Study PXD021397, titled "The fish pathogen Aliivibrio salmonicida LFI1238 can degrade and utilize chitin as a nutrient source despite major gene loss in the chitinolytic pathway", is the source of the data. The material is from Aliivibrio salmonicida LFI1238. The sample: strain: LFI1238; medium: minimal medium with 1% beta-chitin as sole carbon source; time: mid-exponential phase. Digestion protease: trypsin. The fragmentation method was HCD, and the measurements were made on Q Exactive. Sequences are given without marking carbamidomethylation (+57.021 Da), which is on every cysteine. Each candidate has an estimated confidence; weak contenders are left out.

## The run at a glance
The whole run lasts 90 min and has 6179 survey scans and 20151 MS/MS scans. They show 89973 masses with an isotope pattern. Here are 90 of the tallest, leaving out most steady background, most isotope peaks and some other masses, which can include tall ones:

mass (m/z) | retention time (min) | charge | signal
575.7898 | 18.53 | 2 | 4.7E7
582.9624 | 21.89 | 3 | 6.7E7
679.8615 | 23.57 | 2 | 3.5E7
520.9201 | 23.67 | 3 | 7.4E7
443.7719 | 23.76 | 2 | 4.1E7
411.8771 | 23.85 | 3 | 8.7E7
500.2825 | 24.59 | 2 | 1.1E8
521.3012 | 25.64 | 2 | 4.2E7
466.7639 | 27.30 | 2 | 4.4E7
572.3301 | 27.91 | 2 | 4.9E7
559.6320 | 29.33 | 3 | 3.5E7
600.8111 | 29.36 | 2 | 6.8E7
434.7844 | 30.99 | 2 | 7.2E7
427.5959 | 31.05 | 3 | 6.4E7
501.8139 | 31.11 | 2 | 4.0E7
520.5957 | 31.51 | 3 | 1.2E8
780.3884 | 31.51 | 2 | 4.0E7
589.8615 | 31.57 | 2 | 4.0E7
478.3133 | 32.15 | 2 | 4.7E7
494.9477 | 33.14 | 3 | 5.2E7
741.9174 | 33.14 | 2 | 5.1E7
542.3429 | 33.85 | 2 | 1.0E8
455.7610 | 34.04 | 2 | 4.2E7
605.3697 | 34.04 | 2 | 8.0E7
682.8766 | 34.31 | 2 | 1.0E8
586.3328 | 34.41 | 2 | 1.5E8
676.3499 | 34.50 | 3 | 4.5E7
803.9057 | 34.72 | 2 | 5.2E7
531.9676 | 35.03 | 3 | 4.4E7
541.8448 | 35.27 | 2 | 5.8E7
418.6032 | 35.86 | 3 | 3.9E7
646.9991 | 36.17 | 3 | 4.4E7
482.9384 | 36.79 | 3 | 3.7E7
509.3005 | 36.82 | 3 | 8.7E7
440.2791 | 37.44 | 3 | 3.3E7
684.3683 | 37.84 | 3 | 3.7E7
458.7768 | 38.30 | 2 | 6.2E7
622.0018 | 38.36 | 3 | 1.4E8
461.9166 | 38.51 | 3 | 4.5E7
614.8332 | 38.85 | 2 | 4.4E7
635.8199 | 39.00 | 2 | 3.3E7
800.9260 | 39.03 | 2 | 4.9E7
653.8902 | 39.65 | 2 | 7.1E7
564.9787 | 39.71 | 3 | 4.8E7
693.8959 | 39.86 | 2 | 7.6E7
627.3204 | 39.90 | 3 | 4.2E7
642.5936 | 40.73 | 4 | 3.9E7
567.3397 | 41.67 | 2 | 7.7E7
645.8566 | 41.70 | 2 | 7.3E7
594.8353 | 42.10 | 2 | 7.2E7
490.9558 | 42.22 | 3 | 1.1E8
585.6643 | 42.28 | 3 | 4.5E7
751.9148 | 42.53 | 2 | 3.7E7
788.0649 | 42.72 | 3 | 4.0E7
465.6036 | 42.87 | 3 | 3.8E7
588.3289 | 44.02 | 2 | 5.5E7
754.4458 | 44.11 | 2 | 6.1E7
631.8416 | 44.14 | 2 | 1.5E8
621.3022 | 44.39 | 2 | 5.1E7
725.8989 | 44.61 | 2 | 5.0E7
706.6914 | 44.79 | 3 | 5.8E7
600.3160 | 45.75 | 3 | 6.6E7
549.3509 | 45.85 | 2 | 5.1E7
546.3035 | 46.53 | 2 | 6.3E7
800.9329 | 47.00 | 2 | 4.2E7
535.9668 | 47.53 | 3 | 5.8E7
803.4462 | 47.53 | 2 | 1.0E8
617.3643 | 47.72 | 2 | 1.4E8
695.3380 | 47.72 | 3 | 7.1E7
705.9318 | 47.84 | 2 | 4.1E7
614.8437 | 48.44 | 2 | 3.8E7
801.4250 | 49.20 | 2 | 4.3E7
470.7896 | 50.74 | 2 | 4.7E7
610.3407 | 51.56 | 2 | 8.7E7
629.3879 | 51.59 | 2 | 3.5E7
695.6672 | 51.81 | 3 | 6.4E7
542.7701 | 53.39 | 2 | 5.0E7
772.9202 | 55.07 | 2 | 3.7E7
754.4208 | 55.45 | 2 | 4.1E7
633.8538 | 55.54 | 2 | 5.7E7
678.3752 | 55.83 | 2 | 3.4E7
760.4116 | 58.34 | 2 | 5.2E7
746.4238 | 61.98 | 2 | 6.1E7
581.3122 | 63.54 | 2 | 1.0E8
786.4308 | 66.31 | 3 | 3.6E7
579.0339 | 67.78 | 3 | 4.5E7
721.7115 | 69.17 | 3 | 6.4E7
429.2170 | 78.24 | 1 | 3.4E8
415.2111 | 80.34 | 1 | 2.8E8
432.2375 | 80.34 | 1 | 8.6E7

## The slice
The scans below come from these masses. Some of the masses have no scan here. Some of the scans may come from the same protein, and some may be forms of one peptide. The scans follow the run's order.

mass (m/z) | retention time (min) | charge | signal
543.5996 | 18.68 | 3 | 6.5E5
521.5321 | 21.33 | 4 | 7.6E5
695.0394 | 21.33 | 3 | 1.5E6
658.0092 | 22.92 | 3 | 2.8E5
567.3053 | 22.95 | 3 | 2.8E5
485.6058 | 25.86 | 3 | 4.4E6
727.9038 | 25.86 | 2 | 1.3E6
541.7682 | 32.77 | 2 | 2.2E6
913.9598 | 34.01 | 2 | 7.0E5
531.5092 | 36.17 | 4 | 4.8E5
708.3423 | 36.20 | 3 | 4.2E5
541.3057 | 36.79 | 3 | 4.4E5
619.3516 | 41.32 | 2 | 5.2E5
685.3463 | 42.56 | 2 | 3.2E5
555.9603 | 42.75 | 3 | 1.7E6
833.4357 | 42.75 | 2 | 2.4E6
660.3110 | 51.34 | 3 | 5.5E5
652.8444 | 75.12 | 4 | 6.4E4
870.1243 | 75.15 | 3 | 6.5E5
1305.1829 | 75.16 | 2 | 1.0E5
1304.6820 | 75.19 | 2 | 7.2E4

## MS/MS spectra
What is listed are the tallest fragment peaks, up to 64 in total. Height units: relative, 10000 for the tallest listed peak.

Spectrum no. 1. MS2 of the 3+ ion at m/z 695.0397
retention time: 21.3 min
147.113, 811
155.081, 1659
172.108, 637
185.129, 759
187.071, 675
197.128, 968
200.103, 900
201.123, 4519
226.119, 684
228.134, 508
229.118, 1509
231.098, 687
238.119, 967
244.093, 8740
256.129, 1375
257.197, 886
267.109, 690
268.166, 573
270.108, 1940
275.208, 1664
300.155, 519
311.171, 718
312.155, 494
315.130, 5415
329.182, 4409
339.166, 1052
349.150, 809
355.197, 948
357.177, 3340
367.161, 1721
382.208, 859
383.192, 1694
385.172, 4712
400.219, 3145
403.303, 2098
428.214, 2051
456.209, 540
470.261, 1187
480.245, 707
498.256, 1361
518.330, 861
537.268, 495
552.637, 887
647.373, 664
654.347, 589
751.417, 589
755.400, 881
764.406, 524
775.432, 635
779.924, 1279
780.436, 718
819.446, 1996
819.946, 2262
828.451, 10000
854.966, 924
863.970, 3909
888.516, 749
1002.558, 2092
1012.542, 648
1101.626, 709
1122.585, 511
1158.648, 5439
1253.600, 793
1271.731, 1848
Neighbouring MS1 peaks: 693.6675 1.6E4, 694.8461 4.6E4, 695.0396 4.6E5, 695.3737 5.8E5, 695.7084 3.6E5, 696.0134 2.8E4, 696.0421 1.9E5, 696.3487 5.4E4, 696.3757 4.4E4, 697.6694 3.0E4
Identified fragments:
  147.11 y1 +K
  275.21 y2 +K
  403.30 y3 +K
  518.33 y4 +D
  647.37 y5 +E
  775.43 y6 +Q
  888.52 y7 +L
  1002.56 y8 +N
  1101.63 y9 +V
  1158.65 y10 +G
  1271.73 y11 +I
  751.42 y13 2+ +TE
  779.92 y14 2+ +G
  828.45 y15 2+ +P
  863.97 y16 2+ +A
  244.09 b3 +GAD
  357.18 b4 +I
  428.21 b5 +A
  257.20 y2-H2O
  819.45 y15-H2O 2+
  819.95 y15-NH3 2+
  854.97 y16-H2O 2+
  339.17 b4-H2O
  329.18 a4
  400.22 a5
  155.08 int. PG
  185.13 int. IA
  187.07 int. AD
  201.12 int. DI-CO
  226.12 int. APG
  228.13 int. NL
  229.12 int. DI
  231.10 int. TE
  238.12 int. PGT-H2O
  256.13 int. PGT
  300.16 int. ADI
  385.17 int. PGTE
  498.26 int. PGTEI
Candidate sequences: {"GADIAPGTEIGVNLQEDKKK": 0.99}
From: Glucose-1-phosphate adenylyltransferase (glgC, B6EQL6)

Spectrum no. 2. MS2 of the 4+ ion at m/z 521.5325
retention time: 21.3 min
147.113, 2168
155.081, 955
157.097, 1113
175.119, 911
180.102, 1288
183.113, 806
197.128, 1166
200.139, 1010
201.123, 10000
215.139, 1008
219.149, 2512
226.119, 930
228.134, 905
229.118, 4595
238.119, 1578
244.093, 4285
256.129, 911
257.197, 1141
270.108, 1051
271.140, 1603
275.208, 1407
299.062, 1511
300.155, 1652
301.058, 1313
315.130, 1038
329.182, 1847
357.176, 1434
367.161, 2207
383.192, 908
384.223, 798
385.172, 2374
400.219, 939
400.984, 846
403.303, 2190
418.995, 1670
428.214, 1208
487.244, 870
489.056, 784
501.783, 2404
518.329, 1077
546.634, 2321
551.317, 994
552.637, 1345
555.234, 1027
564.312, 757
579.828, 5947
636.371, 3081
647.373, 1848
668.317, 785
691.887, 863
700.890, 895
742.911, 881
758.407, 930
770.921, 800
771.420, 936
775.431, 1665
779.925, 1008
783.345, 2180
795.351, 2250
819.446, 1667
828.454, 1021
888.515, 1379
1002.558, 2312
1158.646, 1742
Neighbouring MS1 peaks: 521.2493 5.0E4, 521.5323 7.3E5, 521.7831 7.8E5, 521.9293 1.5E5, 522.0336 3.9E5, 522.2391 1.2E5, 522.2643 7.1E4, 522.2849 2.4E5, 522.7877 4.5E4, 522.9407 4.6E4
Same neutral mass as scan 1, in a different charge state and at about the same time. The peaks in common include that scan's y4, y5, y6, y7, y8, y10, y14 2+ and y15 2+.
Identified fragments:
  147.11 y1 +K
  275.21 y2 +K
  403.30 y3 +K
  518.33 y4 +D
  647.37 y5 +E
  775.43 y6 +Q
  888.52 y7 +L
  1002.56 y8 +N
  501.78 y8 2+
  551.32 y9 2+ +V
  1158.65 y10 +G
  579.83 y10 2+
  636.37 y11 2+ +I
  700.89 y12 2+ +E
  779.93 y14 2+ +GT
  828.45 y15 2+ +P
  552.64 y15 3+
  244.09 b3 +GAD
  357.18 b4 +I
  428.21 b5 +A
  257.20 y2-H2O
  758.41 y6-NH3
  691.89 y12-H2O 2+
  770.92 y14-H2O 2+
  771.42 y14-NH3 2+
  819.45 y15-H2O 2+
  329.18 a4
  400.22 a5
  155.08 int. PG
  157.10 int. GV
  200.14 int. NL-CO
  201.12 int. DI-CO
  226.12 int. APG
  228.13 int. NL
  229.12 int. DI
  238.12 int. PGT-H2O
  256.13 int. PGT
  271.14 int. GVN
  300.16 int. ADI
  384.22 int. IGVN
  385.17 int. PGTE
Candidate sequences: {"GADIAPGTEIGVNLQEDKKK": 0.99}
From: Glucose-1-phosphate adenylyltransferase (glgC, B6EQL6)

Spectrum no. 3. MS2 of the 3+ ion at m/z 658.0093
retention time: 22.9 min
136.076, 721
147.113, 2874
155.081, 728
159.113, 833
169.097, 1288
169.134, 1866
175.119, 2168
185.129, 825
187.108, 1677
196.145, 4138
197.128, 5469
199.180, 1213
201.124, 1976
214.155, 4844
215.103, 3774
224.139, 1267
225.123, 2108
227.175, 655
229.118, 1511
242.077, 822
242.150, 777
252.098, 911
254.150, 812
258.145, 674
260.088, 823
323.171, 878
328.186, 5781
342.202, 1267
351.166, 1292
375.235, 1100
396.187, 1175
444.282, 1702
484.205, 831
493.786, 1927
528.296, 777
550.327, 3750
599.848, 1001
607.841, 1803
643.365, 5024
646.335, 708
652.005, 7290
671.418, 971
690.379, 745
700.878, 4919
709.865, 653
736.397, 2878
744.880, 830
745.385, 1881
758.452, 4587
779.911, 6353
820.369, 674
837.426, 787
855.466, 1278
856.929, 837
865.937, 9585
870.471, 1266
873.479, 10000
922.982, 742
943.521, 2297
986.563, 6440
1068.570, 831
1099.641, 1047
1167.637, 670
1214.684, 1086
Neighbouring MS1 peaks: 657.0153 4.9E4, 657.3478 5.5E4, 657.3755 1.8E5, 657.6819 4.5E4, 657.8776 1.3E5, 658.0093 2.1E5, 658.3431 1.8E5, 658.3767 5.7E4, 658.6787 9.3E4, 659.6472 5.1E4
Identified fragments:
  175.12 y1 +R
  375.24 y3 +VT
  690.38 y6 +SVE
  943.52 y9 +PGV
  599.85 y11 2+ +VR
  643.37 y12 2+ +S
  700.88 y13 2+ +D
  736.40 y14 2+ +A
  779.91 y15 2+ +S
  837.43 y16 2+ +D
  865.94 y17 2+ +G
  242.15 b2 +QI
  856.93 y17-H2O 2+
  224.14 b2-H2O
  225.12 b2-NH3
  396.19 b4-H2O
  484.21 b5-NH3
  214.16 a2
  652.01 p-H2O 3+
  155.08 int. PG
  159.11 int. SV-CO
  169.10 int. SV-H2O
  187.11 int. SV
  201.12 int. VT
  229.12 int. VE
  242.08 int. GDS-H2O
  254.15 int. PGV
  260.09 int. GDS
  328.19 int. VEV
Candidate sequences: {"QIGDSADSVRPGVSVEVTR": 0.99}
From: Aldehyde dehydrogenase (VSAL_I0877, B6EHY3)

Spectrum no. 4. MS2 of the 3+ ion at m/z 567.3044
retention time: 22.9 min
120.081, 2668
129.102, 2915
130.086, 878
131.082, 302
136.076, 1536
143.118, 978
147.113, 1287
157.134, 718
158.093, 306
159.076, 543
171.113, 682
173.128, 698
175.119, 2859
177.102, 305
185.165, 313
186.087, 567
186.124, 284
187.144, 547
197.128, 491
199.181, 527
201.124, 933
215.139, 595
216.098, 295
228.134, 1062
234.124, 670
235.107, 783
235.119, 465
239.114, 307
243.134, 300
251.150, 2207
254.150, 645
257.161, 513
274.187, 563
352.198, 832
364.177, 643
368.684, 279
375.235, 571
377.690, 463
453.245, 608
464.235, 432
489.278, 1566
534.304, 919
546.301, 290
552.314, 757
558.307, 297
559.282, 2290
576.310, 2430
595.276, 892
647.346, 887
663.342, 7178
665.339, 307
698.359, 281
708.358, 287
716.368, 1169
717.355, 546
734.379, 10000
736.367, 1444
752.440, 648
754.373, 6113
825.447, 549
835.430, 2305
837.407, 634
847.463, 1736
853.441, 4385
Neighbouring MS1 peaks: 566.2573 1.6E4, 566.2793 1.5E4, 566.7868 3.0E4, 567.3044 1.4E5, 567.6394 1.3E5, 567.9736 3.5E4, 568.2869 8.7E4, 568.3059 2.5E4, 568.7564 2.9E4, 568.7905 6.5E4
Identified fragments:
  175.12 y1 +R
  274.19 y2 +V
  375.24 y3 +T
  489.28 y4 +N
  576.31 y5 +S
  663.34 y6 +S
  734.38 y7 +A
  847.46 y8 +I
  251.15 b2 +IH
  352.20 b3 +T
  453.25 b4 +T
  552.31 b5 +V
  754.37 b7 +SD
  377.69 b7 2+
  853.44 b8 +V
  158.09 y1-NH3
  257.16 y2-NH3
  559.28 y5-NH3
  716.37 y7-H2O
  717.36 y7-NH3
  534.30 b5-H2O
  736.37 b7-H2O
  368.68 b7-H2O 2+
  835.43 b8-H2O
  825.45 a8
  131.08 int. AS-CO
  159.08 int. AS
  173.13 int. TV-CO
  201.12 int. TV
  216.10 int. NT
  239.11 int. HT
Candidate sequences: {"IHTTVSDVIASSNTVR": 0.99}
From: Methyl-accepting chemotaxis protein (VSAL_I2130, B6EI76)

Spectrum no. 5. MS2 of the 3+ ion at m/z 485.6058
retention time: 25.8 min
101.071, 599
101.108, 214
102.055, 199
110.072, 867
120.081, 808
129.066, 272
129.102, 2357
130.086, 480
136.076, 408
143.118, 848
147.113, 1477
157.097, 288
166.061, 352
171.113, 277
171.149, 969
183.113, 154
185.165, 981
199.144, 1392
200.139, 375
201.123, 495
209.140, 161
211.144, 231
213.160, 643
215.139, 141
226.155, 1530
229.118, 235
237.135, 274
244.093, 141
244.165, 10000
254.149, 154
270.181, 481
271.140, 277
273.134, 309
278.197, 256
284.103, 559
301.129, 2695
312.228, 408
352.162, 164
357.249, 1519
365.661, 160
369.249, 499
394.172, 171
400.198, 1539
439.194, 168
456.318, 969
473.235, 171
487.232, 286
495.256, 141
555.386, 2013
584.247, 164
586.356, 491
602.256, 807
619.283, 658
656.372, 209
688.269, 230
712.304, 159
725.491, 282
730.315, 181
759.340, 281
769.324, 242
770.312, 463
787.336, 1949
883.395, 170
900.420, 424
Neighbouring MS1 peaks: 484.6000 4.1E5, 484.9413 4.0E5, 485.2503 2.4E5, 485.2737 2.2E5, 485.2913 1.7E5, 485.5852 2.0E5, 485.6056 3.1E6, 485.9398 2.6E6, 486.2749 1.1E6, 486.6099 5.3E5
Identified fragments:
  147.11 y1 +K
  244.17 y2 +P
  357.25 y3 +I
  456.32 y4 +V
  555.39 y5 +V
  278.20 y5 2+
  725.49 y7 +GI
  301.13 b2 +YH
  400.20 b3 +V
  487.23 b4 +S
  602.26 b5 +D
  730.32 b6 +Q
  365.66 b6 2+
  787.34 b7 +G
  394.17 b7 2+
  900.42 b8 +I
  129.10 y1-H2O
  130.09 y1-NH3
  226.16 y2-H2O
  584.25 b5-H2O
  712.30 b6-H2O
  769.32 b7-H2O
  770.31 b7-NH3
  883.40 b8-NH3
  273.13 a2
  759.34 a7
  143.12 int. GI-CO
  171.11 int. GI
  171.15 int. VV-CO
  185.17 int. IV-CO
  199.14 int. VV
  209.14 int. HV-CO
  211.14 int. IP
  213.16 int. IV
  237.14 int. HV
  244.09 int. DQ
  270.18 int. GIV
  312.23 int. IVV
  369.25 int. GIVV
  439.19 int. HVSD
  101.07 Q immonium
  101.11 K immonium
  110.07 H immonium
  136.08 Y immonium
Candidate sequences: {"YHVSDQGIVVIPK": 0.99}
From: Glucose-1-phosphate adenylyltransferase (glgC, B6EQL6)

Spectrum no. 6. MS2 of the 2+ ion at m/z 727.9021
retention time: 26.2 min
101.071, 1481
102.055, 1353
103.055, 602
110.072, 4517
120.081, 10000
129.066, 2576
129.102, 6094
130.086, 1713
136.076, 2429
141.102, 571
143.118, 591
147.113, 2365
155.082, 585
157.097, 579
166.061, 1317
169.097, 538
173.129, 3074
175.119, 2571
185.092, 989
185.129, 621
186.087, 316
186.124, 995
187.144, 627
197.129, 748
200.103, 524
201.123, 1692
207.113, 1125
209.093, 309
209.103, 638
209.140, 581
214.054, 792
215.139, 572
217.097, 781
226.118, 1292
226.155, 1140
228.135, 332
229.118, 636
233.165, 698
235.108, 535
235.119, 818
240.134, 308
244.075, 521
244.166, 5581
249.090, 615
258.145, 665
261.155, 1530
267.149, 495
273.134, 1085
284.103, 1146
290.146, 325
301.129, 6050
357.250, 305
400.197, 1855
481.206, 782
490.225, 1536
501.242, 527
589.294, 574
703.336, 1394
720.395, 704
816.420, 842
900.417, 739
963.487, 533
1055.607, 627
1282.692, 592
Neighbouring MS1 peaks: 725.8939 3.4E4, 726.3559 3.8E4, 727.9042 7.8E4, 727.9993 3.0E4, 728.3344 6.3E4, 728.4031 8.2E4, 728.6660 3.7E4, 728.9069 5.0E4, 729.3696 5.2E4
Same neutral mass as scan 5, in a different charge state and at about the same time. Recurring here: that scan's b2, b3, b8, y1, y2 and y3.
Identified fragments:
  147.11 y1 +K
  244.17 y2 +P
  357.25 y3 +I
  1055.61 y10
  301.13 b2 +YH
  400.20 b3 +V
  900.42 b8
  129.10 y1-H2O
  130.09 y1-NH3
  226.16 y2-H2O
  273.13 a2
  101.07 Q immonium
  110.07 H immonium
  136.08 Y immonium
Candidate sequences: {"YHVSDQGIVVIPK": 0.99}
From: Glucose-1-phosphate adenylyltransferase (glgC, B6EQL6)

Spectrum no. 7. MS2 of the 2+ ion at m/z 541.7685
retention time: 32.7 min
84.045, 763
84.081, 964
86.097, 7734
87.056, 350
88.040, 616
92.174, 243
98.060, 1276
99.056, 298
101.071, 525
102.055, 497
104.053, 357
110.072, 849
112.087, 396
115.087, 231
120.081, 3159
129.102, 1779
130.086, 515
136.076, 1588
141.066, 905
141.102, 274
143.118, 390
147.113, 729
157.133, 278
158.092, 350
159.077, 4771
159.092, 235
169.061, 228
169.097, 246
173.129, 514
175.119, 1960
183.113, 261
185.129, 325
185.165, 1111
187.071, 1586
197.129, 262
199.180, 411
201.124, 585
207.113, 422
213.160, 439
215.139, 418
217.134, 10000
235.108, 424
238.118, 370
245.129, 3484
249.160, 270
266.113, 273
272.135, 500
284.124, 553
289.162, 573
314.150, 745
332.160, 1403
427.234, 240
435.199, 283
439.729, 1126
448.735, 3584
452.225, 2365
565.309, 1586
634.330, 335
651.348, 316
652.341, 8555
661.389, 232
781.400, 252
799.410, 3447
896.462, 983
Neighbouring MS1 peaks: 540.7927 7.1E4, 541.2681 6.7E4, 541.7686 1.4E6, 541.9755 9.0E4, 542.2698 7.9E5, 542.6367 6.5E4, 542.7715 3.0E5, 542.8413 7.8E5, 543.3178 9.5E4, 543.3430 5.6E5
Identified fragments:
  175.12 y1 +R
  289.16 y2 +N
  452.23 y3 +Y
  565.31 y4 +L
  652.34 y5 +S
  799.41 y6 +F
  896.46 y7 +P
  448.74 y7 2+
  187.07 b2 +DA
  284.12 b3 +P
  158.09 y1-NH3
  272.14 y2-NH3
  435.20 y3-NH3
  634.33 y5-H2O
  781.40 y6-H2O
  439.73 y7-H2O 2+
  169.06 b2-H2O
  266.11 b3-H2O
  88.04 a1
  159.08 a2
  141.10 int. AP-CO
  169.10 int. AP
  173.13 int. SL-CO
  183.11 int. SL-H2O
  201.12 int. SL
  207.11 int. FS-CO
  217.13 int. PF-CO
  235.11 int. FS
  245.13 int. PF
  314.15 int. PFS-H2O
  332.16 int. PFS
  86.10 L/I immonium
  87.06 N immonium
  112.09 R-NH3 immonium
  120.08 F immonium
  136.08 Y immonium
Candidate sequences: {"DAPFSLYNR": 0.99}
From: Glucose-1-phosphate adenylyltransferase (glgC, B6EQL6)

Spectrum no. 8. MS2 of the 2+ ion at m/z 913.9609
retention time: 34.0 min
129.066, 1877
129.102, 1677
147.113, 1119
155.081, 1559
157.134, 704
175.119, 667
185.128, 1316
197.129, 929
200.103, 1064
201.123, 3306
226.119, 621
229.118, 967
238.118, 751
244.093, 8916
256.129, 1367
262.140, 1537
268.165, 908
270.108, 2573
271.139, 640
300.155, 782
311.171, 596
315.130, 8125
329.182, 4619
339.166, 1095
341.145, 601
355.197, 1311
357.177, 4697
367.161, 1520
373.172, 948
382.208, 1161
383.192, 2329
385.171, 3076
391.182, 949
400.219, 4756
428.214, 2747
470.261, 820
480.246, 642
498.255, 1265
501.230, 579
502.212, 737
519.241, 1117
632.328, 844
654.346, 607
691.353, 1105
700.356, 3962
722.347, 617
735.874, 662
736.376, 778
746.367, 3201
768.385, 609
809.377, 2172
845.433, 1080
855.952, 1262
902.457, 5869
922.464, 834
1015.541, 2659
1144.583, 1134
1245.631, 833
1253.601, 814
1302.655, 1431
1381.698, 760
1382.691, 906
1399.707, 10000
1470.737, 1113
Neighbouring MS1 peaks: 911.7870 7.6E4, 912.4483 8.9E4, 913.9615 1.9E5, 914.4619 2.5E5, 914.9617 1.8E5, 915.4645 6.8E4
Relative to scan 1, this peptide measures about 256.19 Da lighter. Recurring here: scan 1's b3, b4, b5 and y1. Shifted by that mass: that scan's y4 to 262.14 (y2 here), y5 to 391.18 (y3 here), y6 to 519.24 (y4 here), y7 to 632.33 (y5 here), y8 to 746.37 (y6 here).
Identified fragments:
  147.11 y1 +K
  262.14 y2 +D
  391.18 y3 +E
  519.24 y4 +Q
  632.33 y5 +L
  746.37 y6 +N
  845.43 y7 +V
  902.46 y8 +G
  1015.54 y9 +I
  1144.58 y10 +E
  1245.63 y11 +T
  1302.66 y12 +G
  1399.71 y13 +P
  700.36 y13 2+
  1470.74 y14 +A
  735.87 y14 2+
  129.07 b2 +GA
  244.09 b3 +D
  357.18 b4 +I
  428.21 b5 +A
  129.10 y1-H2O
  373.17 y3-H2O
  501.23 y4-H2O
  502.21 y4-NH3
  1381.70 y13-H2O
  691.35 y13-H2O 2+
  339.17 b4-H2O
  329.18 a4
  400.22 a5
  155.08 int. PG
  157.13 int. IA-CO
  185.13 int. IA
  201.12 int. DI-CO
  226.12 int. APG
  229.12 int. DI
  238.12 int. PGT-H2O
  256.13 int. PGT
  271.14 int. GVN
  300.16 int. ADI
  385.17 int. PGTE
  498.26 int. PGTEI
  736.38 y14 2+ isotope
  1382.69 y13-H2O isotope
Candidate sequences: {"GADIAPGTEIGVNLQEDK": 0.99}
From: Glucose-1-phosphate adenylyltransferase (glgC, B6EQL6)

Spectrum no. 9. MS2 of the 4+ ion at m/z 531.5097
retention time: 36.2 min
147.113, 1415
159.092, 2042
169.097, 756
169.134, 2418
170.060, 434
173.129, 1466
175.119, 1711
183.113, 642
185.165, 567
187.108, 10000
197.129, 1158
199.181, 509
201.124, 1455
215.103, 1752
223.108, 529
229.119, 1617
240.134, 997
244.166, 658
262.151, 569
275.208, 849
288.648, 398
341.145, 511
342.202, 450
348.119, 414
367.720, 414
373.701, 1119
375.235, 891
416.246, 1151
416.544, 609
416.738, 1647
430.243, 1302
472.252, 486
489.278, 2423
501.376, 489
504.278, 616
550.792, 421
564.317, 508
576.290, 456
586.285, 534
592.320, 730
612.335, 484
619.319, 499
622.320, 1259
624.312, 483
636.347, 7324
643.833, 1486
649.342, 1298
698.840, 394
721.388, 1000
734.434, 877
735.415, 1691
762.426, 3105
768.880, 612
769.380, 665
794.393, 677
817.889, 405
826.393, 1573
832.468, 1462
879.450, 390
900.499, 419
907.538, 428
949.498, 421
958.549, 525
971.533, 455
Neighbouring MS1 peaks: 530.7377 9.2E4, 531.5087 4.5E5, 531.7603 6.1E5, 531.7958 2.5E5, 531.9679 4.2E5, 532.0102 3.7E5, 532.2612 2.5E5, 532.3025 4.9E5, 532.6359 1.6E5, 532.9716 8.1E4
Identified fragments:
  147.11 y1 +K
  275.21 y2 +K
  501.38 y4 +LL
  900.50 y7 +HM(ox)D
  971.53 y8 +A
  550.79 y9 2+ +E
  643.83 y10 2+ +W
  768.88 y12 2+ +SY
  826.39 y13 2+ +D
  215.10 b2 +DV
  907.54 y8-CH4SO
  794.39 y13-CH4SO 2+
  341.15 b4-H2O
  187.11 a2
  342.20 int. DLL
  159.09 W immonium
  769.38 y12 2+ isotope
Candidate sequences: {"DVGSIDSYWEAHM(ox)DLLKK": 0.99}
From: Glucose-1-phosphate adenylyltransferase (glgC, B6EQL6)
Likely interfering peptide: GGQVHLGLPVFNTVR/3 at m/z 531.97, with y1 175.12, y3 375.24, y4 489.28, b6 592.32, y5 636.35, b7 649.34, y6 735.42, b8 762.43, y7 832.47, b10 958.55

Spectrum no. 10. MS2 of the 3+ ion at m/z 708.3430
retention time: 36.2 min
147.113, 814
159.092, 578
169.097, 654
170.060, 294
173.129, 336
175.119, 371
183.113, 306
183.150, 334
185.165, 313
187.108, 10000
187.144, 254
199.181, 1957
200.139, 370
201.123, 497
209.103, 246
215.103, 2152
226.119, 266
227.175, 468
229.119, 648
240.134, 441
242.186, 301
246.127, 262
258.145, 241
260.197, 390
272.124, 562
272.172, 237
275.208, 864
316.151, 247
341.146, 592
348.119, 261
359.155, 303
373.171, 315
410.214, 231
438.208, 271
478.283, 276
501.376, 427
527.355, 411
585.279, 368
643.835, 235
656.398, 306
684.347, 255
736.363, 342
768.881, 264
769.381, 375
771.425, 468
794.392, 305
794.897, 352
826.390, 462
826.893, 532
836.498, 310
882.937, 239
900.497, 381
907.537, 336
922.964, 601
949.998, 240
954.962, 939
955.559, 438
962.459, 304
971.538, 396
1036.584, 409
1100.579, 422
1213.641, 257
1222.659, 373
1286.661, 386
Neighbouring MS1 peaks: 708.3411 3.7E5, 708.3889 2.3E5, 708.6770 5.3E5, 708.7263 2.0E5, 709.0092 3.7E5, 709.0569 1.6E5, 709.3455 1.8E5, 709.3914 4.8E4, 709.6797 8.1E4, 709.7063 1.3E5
Same neutral mass as scan 9, at another charge and at about the same time. The peaks in common include scan 9's y1, y2, y4, y7, y8, y10 2+, y12 2+ and y13 2+.
Identified fragments:
  147.11 y1 +K
  275.21 y2 +K
  501.38 y4 +LL
  900.50 y7 +HM(ox)D
  971.54 y8 +A
  1100.58 y9 +E
  1286.66 y10 +W
  643.84 y10 2+
  768.88 y12 2+ +SY
  826.39 y13 2+ +D
  882.94 y14 2+ +I
  954.96 y16 2+ +GS
  215.10 b2 +DV
  272.12 b3 +G
  359.16 b4 +S
  836.50 y7-CH4SO
  907.54 y8-CH4SO
  1036.58 y9-CH4SO
  1222.66 y10-CH4SO
  794.39 y13-CH4SO 2+
  922.96 y16-CH4SO 2+
  341.15 b4-H2O
  187.11 a2
  173.13 int. SI-CO
  183.11 int. SI-H2O
  201.12 int. SI
  209.10 int. AH
  229.12 int. ID
  240.13 int. GSI-H2O
  242.19 int. LK
  258.15 int. GSI
  316.15 int. SID
  373.17 int. GSID
  159.09 W immonium
  769.38 y12 2+ isotope
  794.90 y13-CH4SO 2+ isotope
  826.89 y13 2+ isotope
Candidate sequences: {"DVGSIDSYWEAHM(ox)DLLKK": 0.99}
From: Glucose-1-phosphate adenylyltransferase (glgC, B6EQL6)
Likely interfering peptide: IIGATAHFVTNNLDEGPIIK/3 at m/z 708.39, with b2 227.18, y2 260.20, y5 527.36, y6 656.40, y7 771.43, y11 1213.64

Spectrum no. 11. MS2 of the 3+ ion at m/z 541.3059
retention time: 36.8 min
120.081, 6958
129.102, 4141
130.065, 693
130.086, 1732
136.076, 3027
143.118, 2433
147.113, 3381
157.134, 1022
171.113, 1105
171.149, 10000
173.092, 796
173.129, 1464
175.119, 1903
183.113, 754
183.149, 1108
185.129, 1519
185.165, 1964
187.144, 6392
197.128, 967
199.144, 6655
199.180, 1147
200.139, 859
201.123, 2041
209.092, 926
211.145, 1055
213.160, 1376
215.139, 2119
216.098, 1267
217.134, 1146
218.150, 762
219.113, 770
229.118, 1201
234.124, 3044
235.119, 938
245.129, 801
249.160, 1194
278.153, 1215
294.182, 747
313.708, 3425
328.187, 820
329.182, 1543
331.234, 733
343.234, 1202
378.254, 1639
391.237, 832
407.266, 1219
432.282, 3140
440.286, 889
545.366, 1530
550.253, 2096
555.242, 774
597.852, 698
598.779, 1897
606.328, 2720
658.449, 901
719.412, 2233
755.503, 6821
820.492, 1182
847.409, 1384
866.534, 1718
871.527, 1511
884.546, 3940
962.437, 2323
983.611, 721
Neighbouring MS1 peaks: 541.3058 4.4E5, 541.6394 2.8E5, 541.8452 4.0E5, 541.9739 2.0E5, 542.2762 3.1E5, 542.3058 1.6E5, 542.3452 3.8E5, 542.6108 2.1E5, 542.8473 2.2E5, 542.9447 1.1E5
Identified fragments:
  147.11 y1 +K
  278.15 y2 +M
  391.24 y3 +L
  606.33 y5 +SQ
  719.41 y6 +L
  343.23 b3 +KLT
  440.29 b4 +P
  294.18 b5 2+ +F
  129.10 y1-H2O
  130.09 y1-NH3
  329.18 b6-NH3 2+
  120.08 F immonium
Candidate sequences: {"KLTPFSTQLSQLMK": 0.99}
From: Flagellar protein (fliO, B6EJC9)

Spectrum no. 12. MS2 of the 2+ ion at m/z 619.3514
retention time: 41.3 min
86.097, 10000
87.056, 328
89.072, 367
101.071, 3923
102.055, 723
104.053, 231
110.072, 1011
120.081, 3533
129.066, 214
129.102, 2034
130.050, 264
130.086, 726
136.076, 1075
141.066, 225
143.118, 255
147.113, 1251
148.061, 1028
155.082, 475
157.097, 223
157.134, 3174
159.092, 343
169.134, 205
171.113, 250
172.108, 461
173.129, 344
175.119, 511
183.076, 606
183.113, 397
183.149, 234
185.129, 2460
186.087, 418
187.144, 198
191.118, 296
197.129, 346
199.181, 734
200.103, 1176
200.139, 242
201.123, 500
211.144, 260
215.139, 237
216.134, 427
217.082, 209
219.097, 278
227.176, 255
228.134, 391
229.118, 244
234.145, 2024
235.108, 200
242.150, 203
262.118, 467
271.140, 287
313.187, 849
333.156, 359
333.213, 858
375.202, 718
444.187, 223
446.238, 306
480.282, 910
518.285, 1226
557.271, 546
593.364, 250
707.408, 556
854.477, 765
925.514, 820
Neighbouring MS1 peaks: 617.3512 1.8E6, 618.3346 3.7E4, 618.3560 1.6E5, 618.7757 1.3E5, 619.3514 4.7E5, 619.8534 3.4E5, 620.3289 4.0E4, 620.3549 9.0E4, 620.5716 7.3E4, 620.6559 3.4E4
Identified fragments:
  147.11 y1 +K
  234.15 y2 +S
  333.21 y3 +V
  480.28 y4 +F
  593.36 y5 +L
  707.41 y6 +N
  854.48 y7 +F
  925.51 y8 +A
  185.13 b2 +LA
  313.19 b3 +Q
  129.10 y1-H2O
  130.09 y1-NH3
  216.13 y2-H2O
  518.29 y9-H2O 2+
  157.13 a2
  172.11 int. AQ-CO
  200.10 int. AQ
  200.14 int. NL-CO
  228.13 int. NL
  262.12 int. FN
  271.14 int. AQA
  333.16 int. AFN
  375.20 int. FNL
  446.24 int. AFNL
  86.10 L/I immonium
  87.06 N immonium
  101.07 Q immonium
  120.08 F immonium
Candidate sequences: {"LAQAFNLFVSK": 0.99}
From: Methyl-accepting chemotaxis protein (VSAL_I2130, B6EI76)

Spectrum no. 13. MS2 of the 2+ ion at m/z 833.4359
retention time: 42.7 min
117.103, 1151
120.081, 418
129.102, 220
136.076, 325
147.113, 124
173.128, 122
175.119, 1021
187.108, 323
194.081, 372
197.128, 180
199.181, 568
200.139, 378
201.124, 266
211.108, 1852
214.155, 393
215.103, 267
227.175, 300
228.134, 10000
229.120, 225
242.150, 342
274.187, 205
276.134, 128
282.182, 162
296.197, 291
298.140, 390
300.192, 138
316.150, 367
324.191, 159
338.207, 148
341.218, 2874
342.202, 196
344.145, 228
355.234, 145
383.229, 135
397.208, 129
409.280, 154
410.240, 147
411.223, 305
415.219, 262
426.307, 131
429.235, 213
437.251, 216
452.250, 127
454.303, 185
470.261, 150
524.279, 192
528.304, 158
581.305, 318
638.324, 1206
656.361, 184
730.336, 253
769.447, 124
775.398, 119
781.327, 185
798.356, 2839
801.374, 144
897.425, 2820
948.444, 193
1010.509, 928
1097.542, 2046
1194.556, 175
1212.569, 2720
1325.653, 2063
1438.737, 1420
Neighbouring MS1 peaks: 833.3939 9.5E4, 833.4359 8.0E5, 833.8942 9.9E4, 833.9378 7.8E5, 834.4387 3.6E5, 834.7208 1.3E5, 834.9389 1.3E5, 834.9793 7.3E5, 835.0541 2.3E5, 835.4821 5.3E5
Identified fragments:
  175.12 y1 +R
  274.19 y2 +V
  437.25 y3 +Y
  524.28 y4 +S
  581.31 y5 +G
  638.32 y6 +G
  798.36 y7 +C
  897.43 y8 +V
  1010.51 y9 +L
  1097.54 y10 +S
  1212.57 y11 +D
  1325.65 y12 +I
  1438.74 y13 +I
  228.13 b2 +VQ
  341.22 b3 +I
  454.30 b4 +I
  656.36 b6 +DS
  769.45 b7 +L
  781.33 y7-NH3
  1194.56 y11-H2O
  211.11 b2-NH3
  324.19 b3-NH3
  200.14 a2
  426.31 a4
  173.13 int. SL-CO
  199.18 int. II-CO
  201.12 int. SL
  214.16 int. QI-CO
  227.18 int. II
  229.12 int. ID
  242.15 int. QI
  282.18 int. SLV-H2O
  298.14 int. IDS-H2O
  300.19 int. SLV
  316.15 int. IDS
  342.20 int. IID
  355.23 int. QII
  415.22 int. DSLV
  429.24 int. IIDS
  470.26 int. QIID
  136.08 Y immonium
Candidate sequences: {"VQIIDSLVCGGSYVR": 0.99}
From: Glucose-1-phosphate adenylyltransferase (glgC, B6EQL6)

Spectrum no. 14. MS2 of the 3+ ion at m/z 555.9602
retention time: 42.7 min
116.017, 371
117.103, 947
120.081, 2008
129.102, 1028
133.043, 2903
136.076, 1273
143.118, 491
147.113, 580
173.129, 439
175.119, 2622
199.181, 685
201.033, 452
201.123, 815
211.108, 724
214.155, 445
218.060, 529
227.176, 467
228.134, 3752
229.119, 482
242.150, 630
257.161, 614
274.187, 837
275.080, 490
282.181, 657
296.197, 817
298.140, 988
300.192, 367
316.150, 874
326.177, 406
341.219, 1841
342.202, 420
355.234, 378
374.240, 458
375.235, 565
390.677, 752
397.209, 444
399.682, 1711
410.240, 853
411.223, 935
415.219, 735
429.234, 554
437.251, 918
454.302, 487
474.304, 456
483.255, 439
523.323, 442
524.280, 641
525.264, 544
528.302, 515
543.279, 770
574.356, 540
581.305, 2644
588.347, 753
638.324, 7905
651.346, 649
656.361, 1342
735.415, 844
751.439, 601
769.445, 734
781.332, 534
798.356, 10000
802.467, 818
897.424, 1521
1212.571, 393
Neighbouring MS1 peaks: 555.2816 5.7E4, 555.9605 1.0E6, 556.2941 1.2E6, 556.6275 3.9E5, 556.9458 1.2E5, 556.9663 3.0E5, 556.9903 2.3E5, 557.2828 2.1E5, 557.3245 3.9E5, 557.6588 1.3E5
The same neutral mass as scan 13, in a different charge state and at about the same time. The peaks in common include that scan's y2, y3, y4, y5, y6, y7, y8 and y11.
Identified fragments:
  175.12 y1 +R
  274.19 y2 +V
  437.25 y3 +Y
  524.28 y4 +S
  581.31 y5 +G
  638.32 y6 +G
  798.36 y7 +C
  399.68 y7 2+
  897.42 y8 +V
  1212.57 y11 +DSL
  228.13 b2 +VQ
  341.22 b3 +I
  454.30 b4 +I
  656.36 b6 +DS
  769.45 b7 +L
  257.16 y2-NH3
  781.33 y7-NH3
  390.68 y7-H2O 2+
  211.11 b2-NH3
  751.44 b7-H2O
  173.13 int. SL-CO
  199.18 int. II-CO
  201.12 int. SL
  214.16 int. QI-CO
  218.06 int. CG
  227.18 int. II
  229.12 int. ID
  242.15 int. QI
  275.08 int. CGG
  282.18 int. SLV-H2O
  298.14 int. IDS-H2O
  300.19 int. SLV
  316.15 int. IDS
  342.20 int. IID
  355.23 int. QII
  415.22 int. DSLV
  429.23 int. IIDS
  133.04 C(cam) immonium
  136.08 Y immonium
Candidate sequences: {"VQIIDSLVCGGSYVR": 0.99}
From: Glucose-1-phosphate adenylyltransferase (glgC, B6EQL6)
Likely interfering peptide: DGKFDEEIFNVSLR/3 at m/z 556.95, with y3 375.24, y4 474.30, y5 588.35, y6 735.42

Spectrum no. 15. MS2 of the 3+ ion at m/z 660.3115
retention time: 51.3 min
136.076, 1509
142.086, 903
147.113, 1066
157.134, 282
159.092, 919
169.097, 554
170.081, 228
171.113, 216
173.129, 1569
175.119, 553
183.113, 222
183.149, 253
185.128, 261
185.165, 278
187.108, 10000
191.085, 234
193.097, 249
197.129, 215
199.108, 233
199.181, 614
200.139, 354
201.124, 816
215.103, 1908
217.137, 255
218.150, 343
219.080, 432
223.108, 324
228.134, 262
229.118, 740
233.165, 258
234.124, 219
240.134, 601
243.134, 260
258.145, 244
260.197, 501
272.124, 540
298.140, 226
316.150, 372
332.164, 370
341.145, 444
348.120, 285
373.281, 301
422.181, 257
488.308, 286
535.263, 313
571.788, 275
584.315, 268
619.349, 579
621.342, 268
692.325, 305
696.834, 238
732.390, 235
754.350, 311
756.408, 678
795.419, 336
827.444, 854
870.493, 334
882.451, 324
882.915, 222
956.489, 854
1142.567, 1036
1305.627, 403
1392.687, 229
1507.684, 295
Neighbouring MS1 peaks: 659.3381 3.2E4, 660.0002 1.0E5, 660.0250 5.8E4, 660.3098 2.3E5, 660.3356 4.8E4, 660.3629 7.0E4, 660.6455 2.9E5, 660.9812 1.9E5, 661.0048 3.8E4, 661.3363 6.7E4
Relative to scan 10, this peptide measures about 144.09 Da lighter. Shared peaks include scan 10's b2, b3 and y1. Moved by the same mass, divided by the ion's charge: that scan's y7 to 756.41 (y6 here), y8 to 827.44 (y7 here), y9 to 956.49 (y8 here), y10 to 1142.57 (y9 here), y10 2+ to 571.79 (y9 2+ here).
Identified fragments:
  147.11 y1 +K
  260.20 y2 +L
  373.28 y3 +L
  488.31 y4 +D
  619.35 y5 +M
  756.41 y6 +H
  827.44 y7 +A
  956.49 y8 +E
  1142.57 y9 +W
  571.79 y9 2+
  1305.63 y10 +Y
  696.83 y11 2+ +S
  1507.68 y12 +D
  754.35 y12 2+
  882.92 y15 2+ +GSI
  215.10 b2 +DV
  272.12 b3 +G
  341.15 b4-H2O
  187.11 a2
  173.13 int. SI-CO
  183.11 int. SI-H2O
  201.12 int. SI
  229.12 int. ID
  240.13 int. GSI-H2O
  258.15 int. GSI
  298.14 int. SID-H2O
  316.15 int. SID
  136.08 Y immonium
  159.09 W immonium
Candidate sequences: {"DVGSIDSYWEAHMDLLK": 0.99}
From: Glucose-1-phosphate adenylyltransferase (glgC, B6EQL6)

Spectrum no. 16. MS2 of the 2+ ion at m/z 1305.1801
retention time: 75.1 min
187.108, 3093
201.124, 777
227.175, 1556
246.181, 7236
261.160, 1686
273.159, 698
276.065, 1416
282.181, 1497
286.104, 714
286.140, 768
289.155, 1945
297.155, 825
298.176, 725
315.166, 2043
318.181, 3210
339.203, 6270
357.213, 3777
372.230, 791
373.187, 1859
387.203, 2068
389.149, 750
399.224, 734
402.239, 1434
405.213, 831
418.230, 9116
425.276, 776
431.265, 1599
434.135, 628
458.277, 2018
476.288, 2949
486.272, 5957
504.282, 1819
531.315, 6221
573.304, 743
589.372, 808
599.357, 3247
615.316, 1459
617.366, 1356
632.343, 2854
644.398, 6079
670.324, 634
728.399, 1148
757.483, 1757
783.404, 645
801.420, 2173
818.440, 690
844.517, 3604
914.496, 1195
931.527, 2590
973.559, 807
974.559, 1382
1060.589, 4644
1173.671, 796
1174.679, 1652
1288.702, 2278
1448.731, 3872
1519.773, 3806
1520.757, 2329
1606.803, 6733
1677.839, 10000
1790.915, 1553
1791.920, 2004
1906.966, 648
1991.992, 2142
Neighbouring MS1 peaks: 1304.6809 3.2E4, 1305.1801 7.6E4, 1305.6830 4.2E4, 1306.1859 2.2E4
Identified fragments:
  246.18 y2 +VK
  418.23 y4 +GD
  531.32 y5 +L
  644.40 y6 +L
  757.48 y7 +I
  844.52 y8 +S
  973.56 y9 +E
  1060.59 y10 +S
  1173.67 y11 +I
  1288.70 y12 +D
  1448.73 y13 +C
  1519.77 y14 +A
  1606.80 y15 +S
  1677.84 y16 +A
  1790.92 y17 +I
  1991.99 y19 +SN
  187.11 b2 +SV
  357.21 b4 +LG
  504.28 b5 +F
  617.37 b6 +L
  818.44 b8 +SN
  931.53 b9 +I
  282.18 b3-H2O
  339.20 b4-H2O
  486.27 b5-H2O
  599.36 b6-H2O
  801.42 b8-NH3
  914.50 b9-NH3
  476.29 a5
  589.37 a6
  201.12 int. LS
  227.18 int. IL
  261.16 int. FL
  276.07 int. CD
  286.14 int. LGD
  297.16 int. LSN-H2O
  315.17 int. LSN
  318.18 int. LGF
  389.15 int. CDI
  399.22 int. LLGD
  405.21 int. GFLS
  431.27 int. LGFL
  434.14 int. SACD
  974.56 y9 isotope
  1174.68 y11 isotope
  1791.92 y17 isotope
Candidate sequences: {"SVLGFLSNIASACDISESILLGDVK at M+1": 0.99}
From: Glucose-1-phosphate adenylyltransferase (glgC, B6EQL6)

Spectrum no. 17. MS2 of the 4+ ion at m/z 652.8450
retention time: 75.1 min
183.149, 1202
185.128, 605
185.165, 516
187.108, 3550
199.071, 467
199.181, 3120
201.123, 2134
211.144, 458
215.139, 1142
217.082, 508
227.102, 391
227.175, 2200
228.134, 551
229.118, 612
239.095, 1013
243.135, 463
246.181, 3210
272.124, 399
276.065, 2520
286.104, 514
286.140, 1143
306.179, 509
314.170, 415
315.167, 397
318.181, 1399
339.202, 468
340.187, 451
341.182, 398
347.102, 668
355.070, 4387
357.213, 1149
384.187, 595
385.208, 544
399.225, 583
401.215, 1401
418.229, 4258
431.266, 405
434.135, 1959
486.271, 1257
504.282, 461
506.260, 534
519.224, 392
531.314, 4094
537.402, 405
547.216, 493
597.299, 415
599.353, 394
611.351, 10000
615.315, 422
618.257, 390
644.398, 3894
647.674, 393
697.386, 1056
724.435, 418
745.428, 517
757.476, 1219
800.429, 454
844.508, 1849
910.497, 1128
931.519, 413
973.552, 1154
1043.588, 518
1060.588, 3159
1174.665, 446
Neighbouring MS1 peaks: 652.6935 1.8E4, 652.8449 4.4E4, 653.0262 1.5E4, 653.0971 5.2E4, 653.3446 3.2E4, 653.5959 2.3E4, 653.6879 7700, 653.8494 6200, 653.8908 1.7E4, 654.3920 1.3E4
Identified fragments:
  246.18 y2 +VK
  418.23 y4 +GD
  531.31 y5 +L
  644.40 y6 +L
  757.48 y7 +I
  844.51 y8 +S
  973.55 y9 +E
  1060.59 y10 +S
  187.11 b2 +SV
  357.21 b4 +LG
  504.28 b5 +F
  931.52 b9
  339.20 b4-H2O
  486.27 b5-H2O
  599.35 b6-H2O
  800.43 b8-H2O
  272.12 int. GDV
  286.14 int. LGD
  315.17 int. LSN
  318.18 int. LGF
  347.10 int. ACD
  385.21 int. LGDV
  399.23 int. LLGD
  431.27 int. LGFL
  434.14 int. SACD
Candidate sequences: {"SVLGFLSNIASACDISESILLGDVK": 0.99}
From: Glucose-1-phosphate adenylyltransferase (glgC, B6EQL6)

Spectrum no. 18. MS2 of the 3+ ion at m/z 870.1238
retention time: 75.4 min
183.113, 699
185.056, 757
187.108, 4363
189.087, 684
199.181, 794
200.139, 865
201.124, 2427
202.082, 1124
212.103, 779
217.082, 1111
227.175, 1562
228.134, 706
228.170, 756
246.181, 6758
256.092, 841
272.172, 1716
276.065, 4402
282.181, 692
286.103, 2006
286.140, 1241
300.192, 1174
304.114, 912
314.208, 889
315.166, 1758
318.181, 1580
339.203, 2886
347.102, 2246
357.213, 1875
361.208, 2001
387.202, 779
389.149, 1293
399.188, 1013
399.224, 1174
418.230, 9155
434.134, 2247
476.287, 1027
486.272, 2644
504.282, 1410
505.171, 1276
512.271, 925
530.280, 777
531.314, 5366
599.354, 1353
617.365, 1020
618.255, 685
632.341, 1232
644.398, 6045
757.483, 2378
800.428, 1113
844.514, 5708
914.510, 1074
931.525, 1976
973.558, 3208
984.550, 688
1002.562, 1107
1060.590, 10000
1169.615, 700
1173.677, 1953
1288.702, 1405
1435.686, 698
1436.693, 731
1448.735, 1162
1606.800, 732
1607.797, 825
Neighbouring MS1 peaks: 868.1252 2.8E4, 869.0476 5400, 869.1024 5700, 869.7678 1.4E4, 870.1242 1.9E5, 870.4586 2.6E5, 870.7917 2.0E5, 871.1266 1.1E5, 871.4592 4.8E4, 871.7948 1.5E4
The same neutral mass as scan 17, at another charge and at about the same time. The peaks in common include that scan's y2, y4, y5, y6, y7, y8, y9 and y10.
Identified fragments:
  246.18 y2 +VK
  361.21 y3 +D
  418.23 y4 +G
  531.31 y5 +L
  644.40 y6 +L
  757.48 y7 +I
  844.51 y8 +S
  973.56 y9 +E
  1060.59 y10 +S
  1173.68 y11 +I
  1288.70 y12 +D
  1448.74 y13 +C
  1606.80 y15 +SA
  187.11 b2 +SV
  300.19 b3 +L
  357.21 b4 +G
  504.28 b5 +F
  617.37 b6 +L
  931.53 b9 +SNI
  1002.56 b10 +A
  1435.69 b14
  228.17 y2-H2O
  282.18 b3-H2O
  339.20 b4-H2O
  486.27 b5-H2O
  599.35 b6-H2O
  800.43 b8-H2O
  984.55 b10-H2O
  476.29 a5
  183.11 int. LS-H2O
  189.09 int. SE-CO
  199.18 int. IL-CO
  200.14 int. NI-CO
  201.12 int. LS
  202.08 int. SN
  217.08 int. SE
  227.18 int. IL
  228.13 int. NI
  276.07 int. CD
  286.10 int. SES-H2O
  286.14 int. LGD
  304.11 int. SES
  314.21 int. SIL
  315.17 int. LSN
  318.18 int. LGF
  347.10 int. ACD
  389.15 int. CDI
  399.22 int. LLGD
  434.13 int. SACD
  1436.69 b14 isotope
  1607.80 y15 isotope
Candidate sequences: {"SVLGFLSNIASACDISESILLGDVK": 0.99}
From: Glucose-1-phosphate adenylyltransferase (glgC, B6EQL6)

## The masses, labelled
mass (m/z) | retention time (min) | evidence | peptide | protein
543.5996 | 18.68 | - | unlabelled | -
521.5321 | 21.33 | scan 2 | GADIAPGTEIGVNLQEDKKK | glgC
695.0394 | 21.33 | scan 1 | GADIAPGTEIGVNLQEDKKK | glgC
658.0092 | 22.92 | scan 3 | QIGDSADSVRPGVSVEVTR | Aldehyde dehydrogenase (B6EHY3)
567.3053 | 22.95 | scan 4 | IHTTVSDVIASSNTVR | Methyl-accepting chemotaxis protein (B6EI76)
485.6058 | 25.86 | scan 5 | YHVSDQGIVVIPK | glgC
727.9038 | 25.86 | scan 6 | YHVSDQGIVVIPK | glgC
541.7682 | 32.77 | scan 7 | DAPFSLYNR | glgC
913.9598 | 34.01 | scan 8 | GADIAPGTEIGVNLQEDK | glgC
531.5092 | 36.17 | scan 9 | DVGSIDSYWEAHM(ox)DLLKK | glgC
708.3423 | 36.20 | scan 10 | DVGSIDSYWEAHM(ox)DLLKK | glgC
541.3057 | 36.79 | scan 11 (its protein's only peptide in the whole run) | KLTPFSTQLSQLMK | fliO (rests on one peptide)
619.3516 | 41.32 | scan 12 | LAQAFNLFVSK | Methyl-accepting chemotaxis protein (B6EI76)
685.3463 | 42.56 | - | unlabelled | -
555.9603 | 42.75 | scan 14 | VQIIDSLVCGGSYVR | glgC
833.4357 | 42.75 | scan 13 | VQIIDSLVCGGSYVR | glgC
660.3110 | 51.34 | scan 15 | DVGSIDSYWEAHMDLLK | glgC
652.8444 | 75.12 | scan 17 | SVLGFLSNIASACDISESILLGDVK | glgC
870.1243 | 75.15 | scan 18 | SVLGFLSNIASACDISESILLGDVK | glgC
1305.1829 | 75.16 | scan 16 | SVLGFLSNIASACDISESILLGDVK at M+1 | glgC
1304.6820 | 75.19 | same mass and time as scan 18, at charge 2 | SVLGFLSNIASACDISESILLGDVK | glgC

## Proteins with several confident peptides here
- Scans 1, 2, 5, 6, 7, 8, 9, 10, 13, 14, 15, 16, 17 and 18: 8 peptides of Glucose-1-phosphate adenylyltransferase (glgC, B6EQL6). These scans cover residues 270-296, 320-334, 341-365 and 380-412 of its 418 residues.
- Scans 4 and 12: 2 peptides of Methyl-accepting chemotaxis protein (VSAL_I2130, B6EI76). These scans cover residues 253-279 of its 546 residues.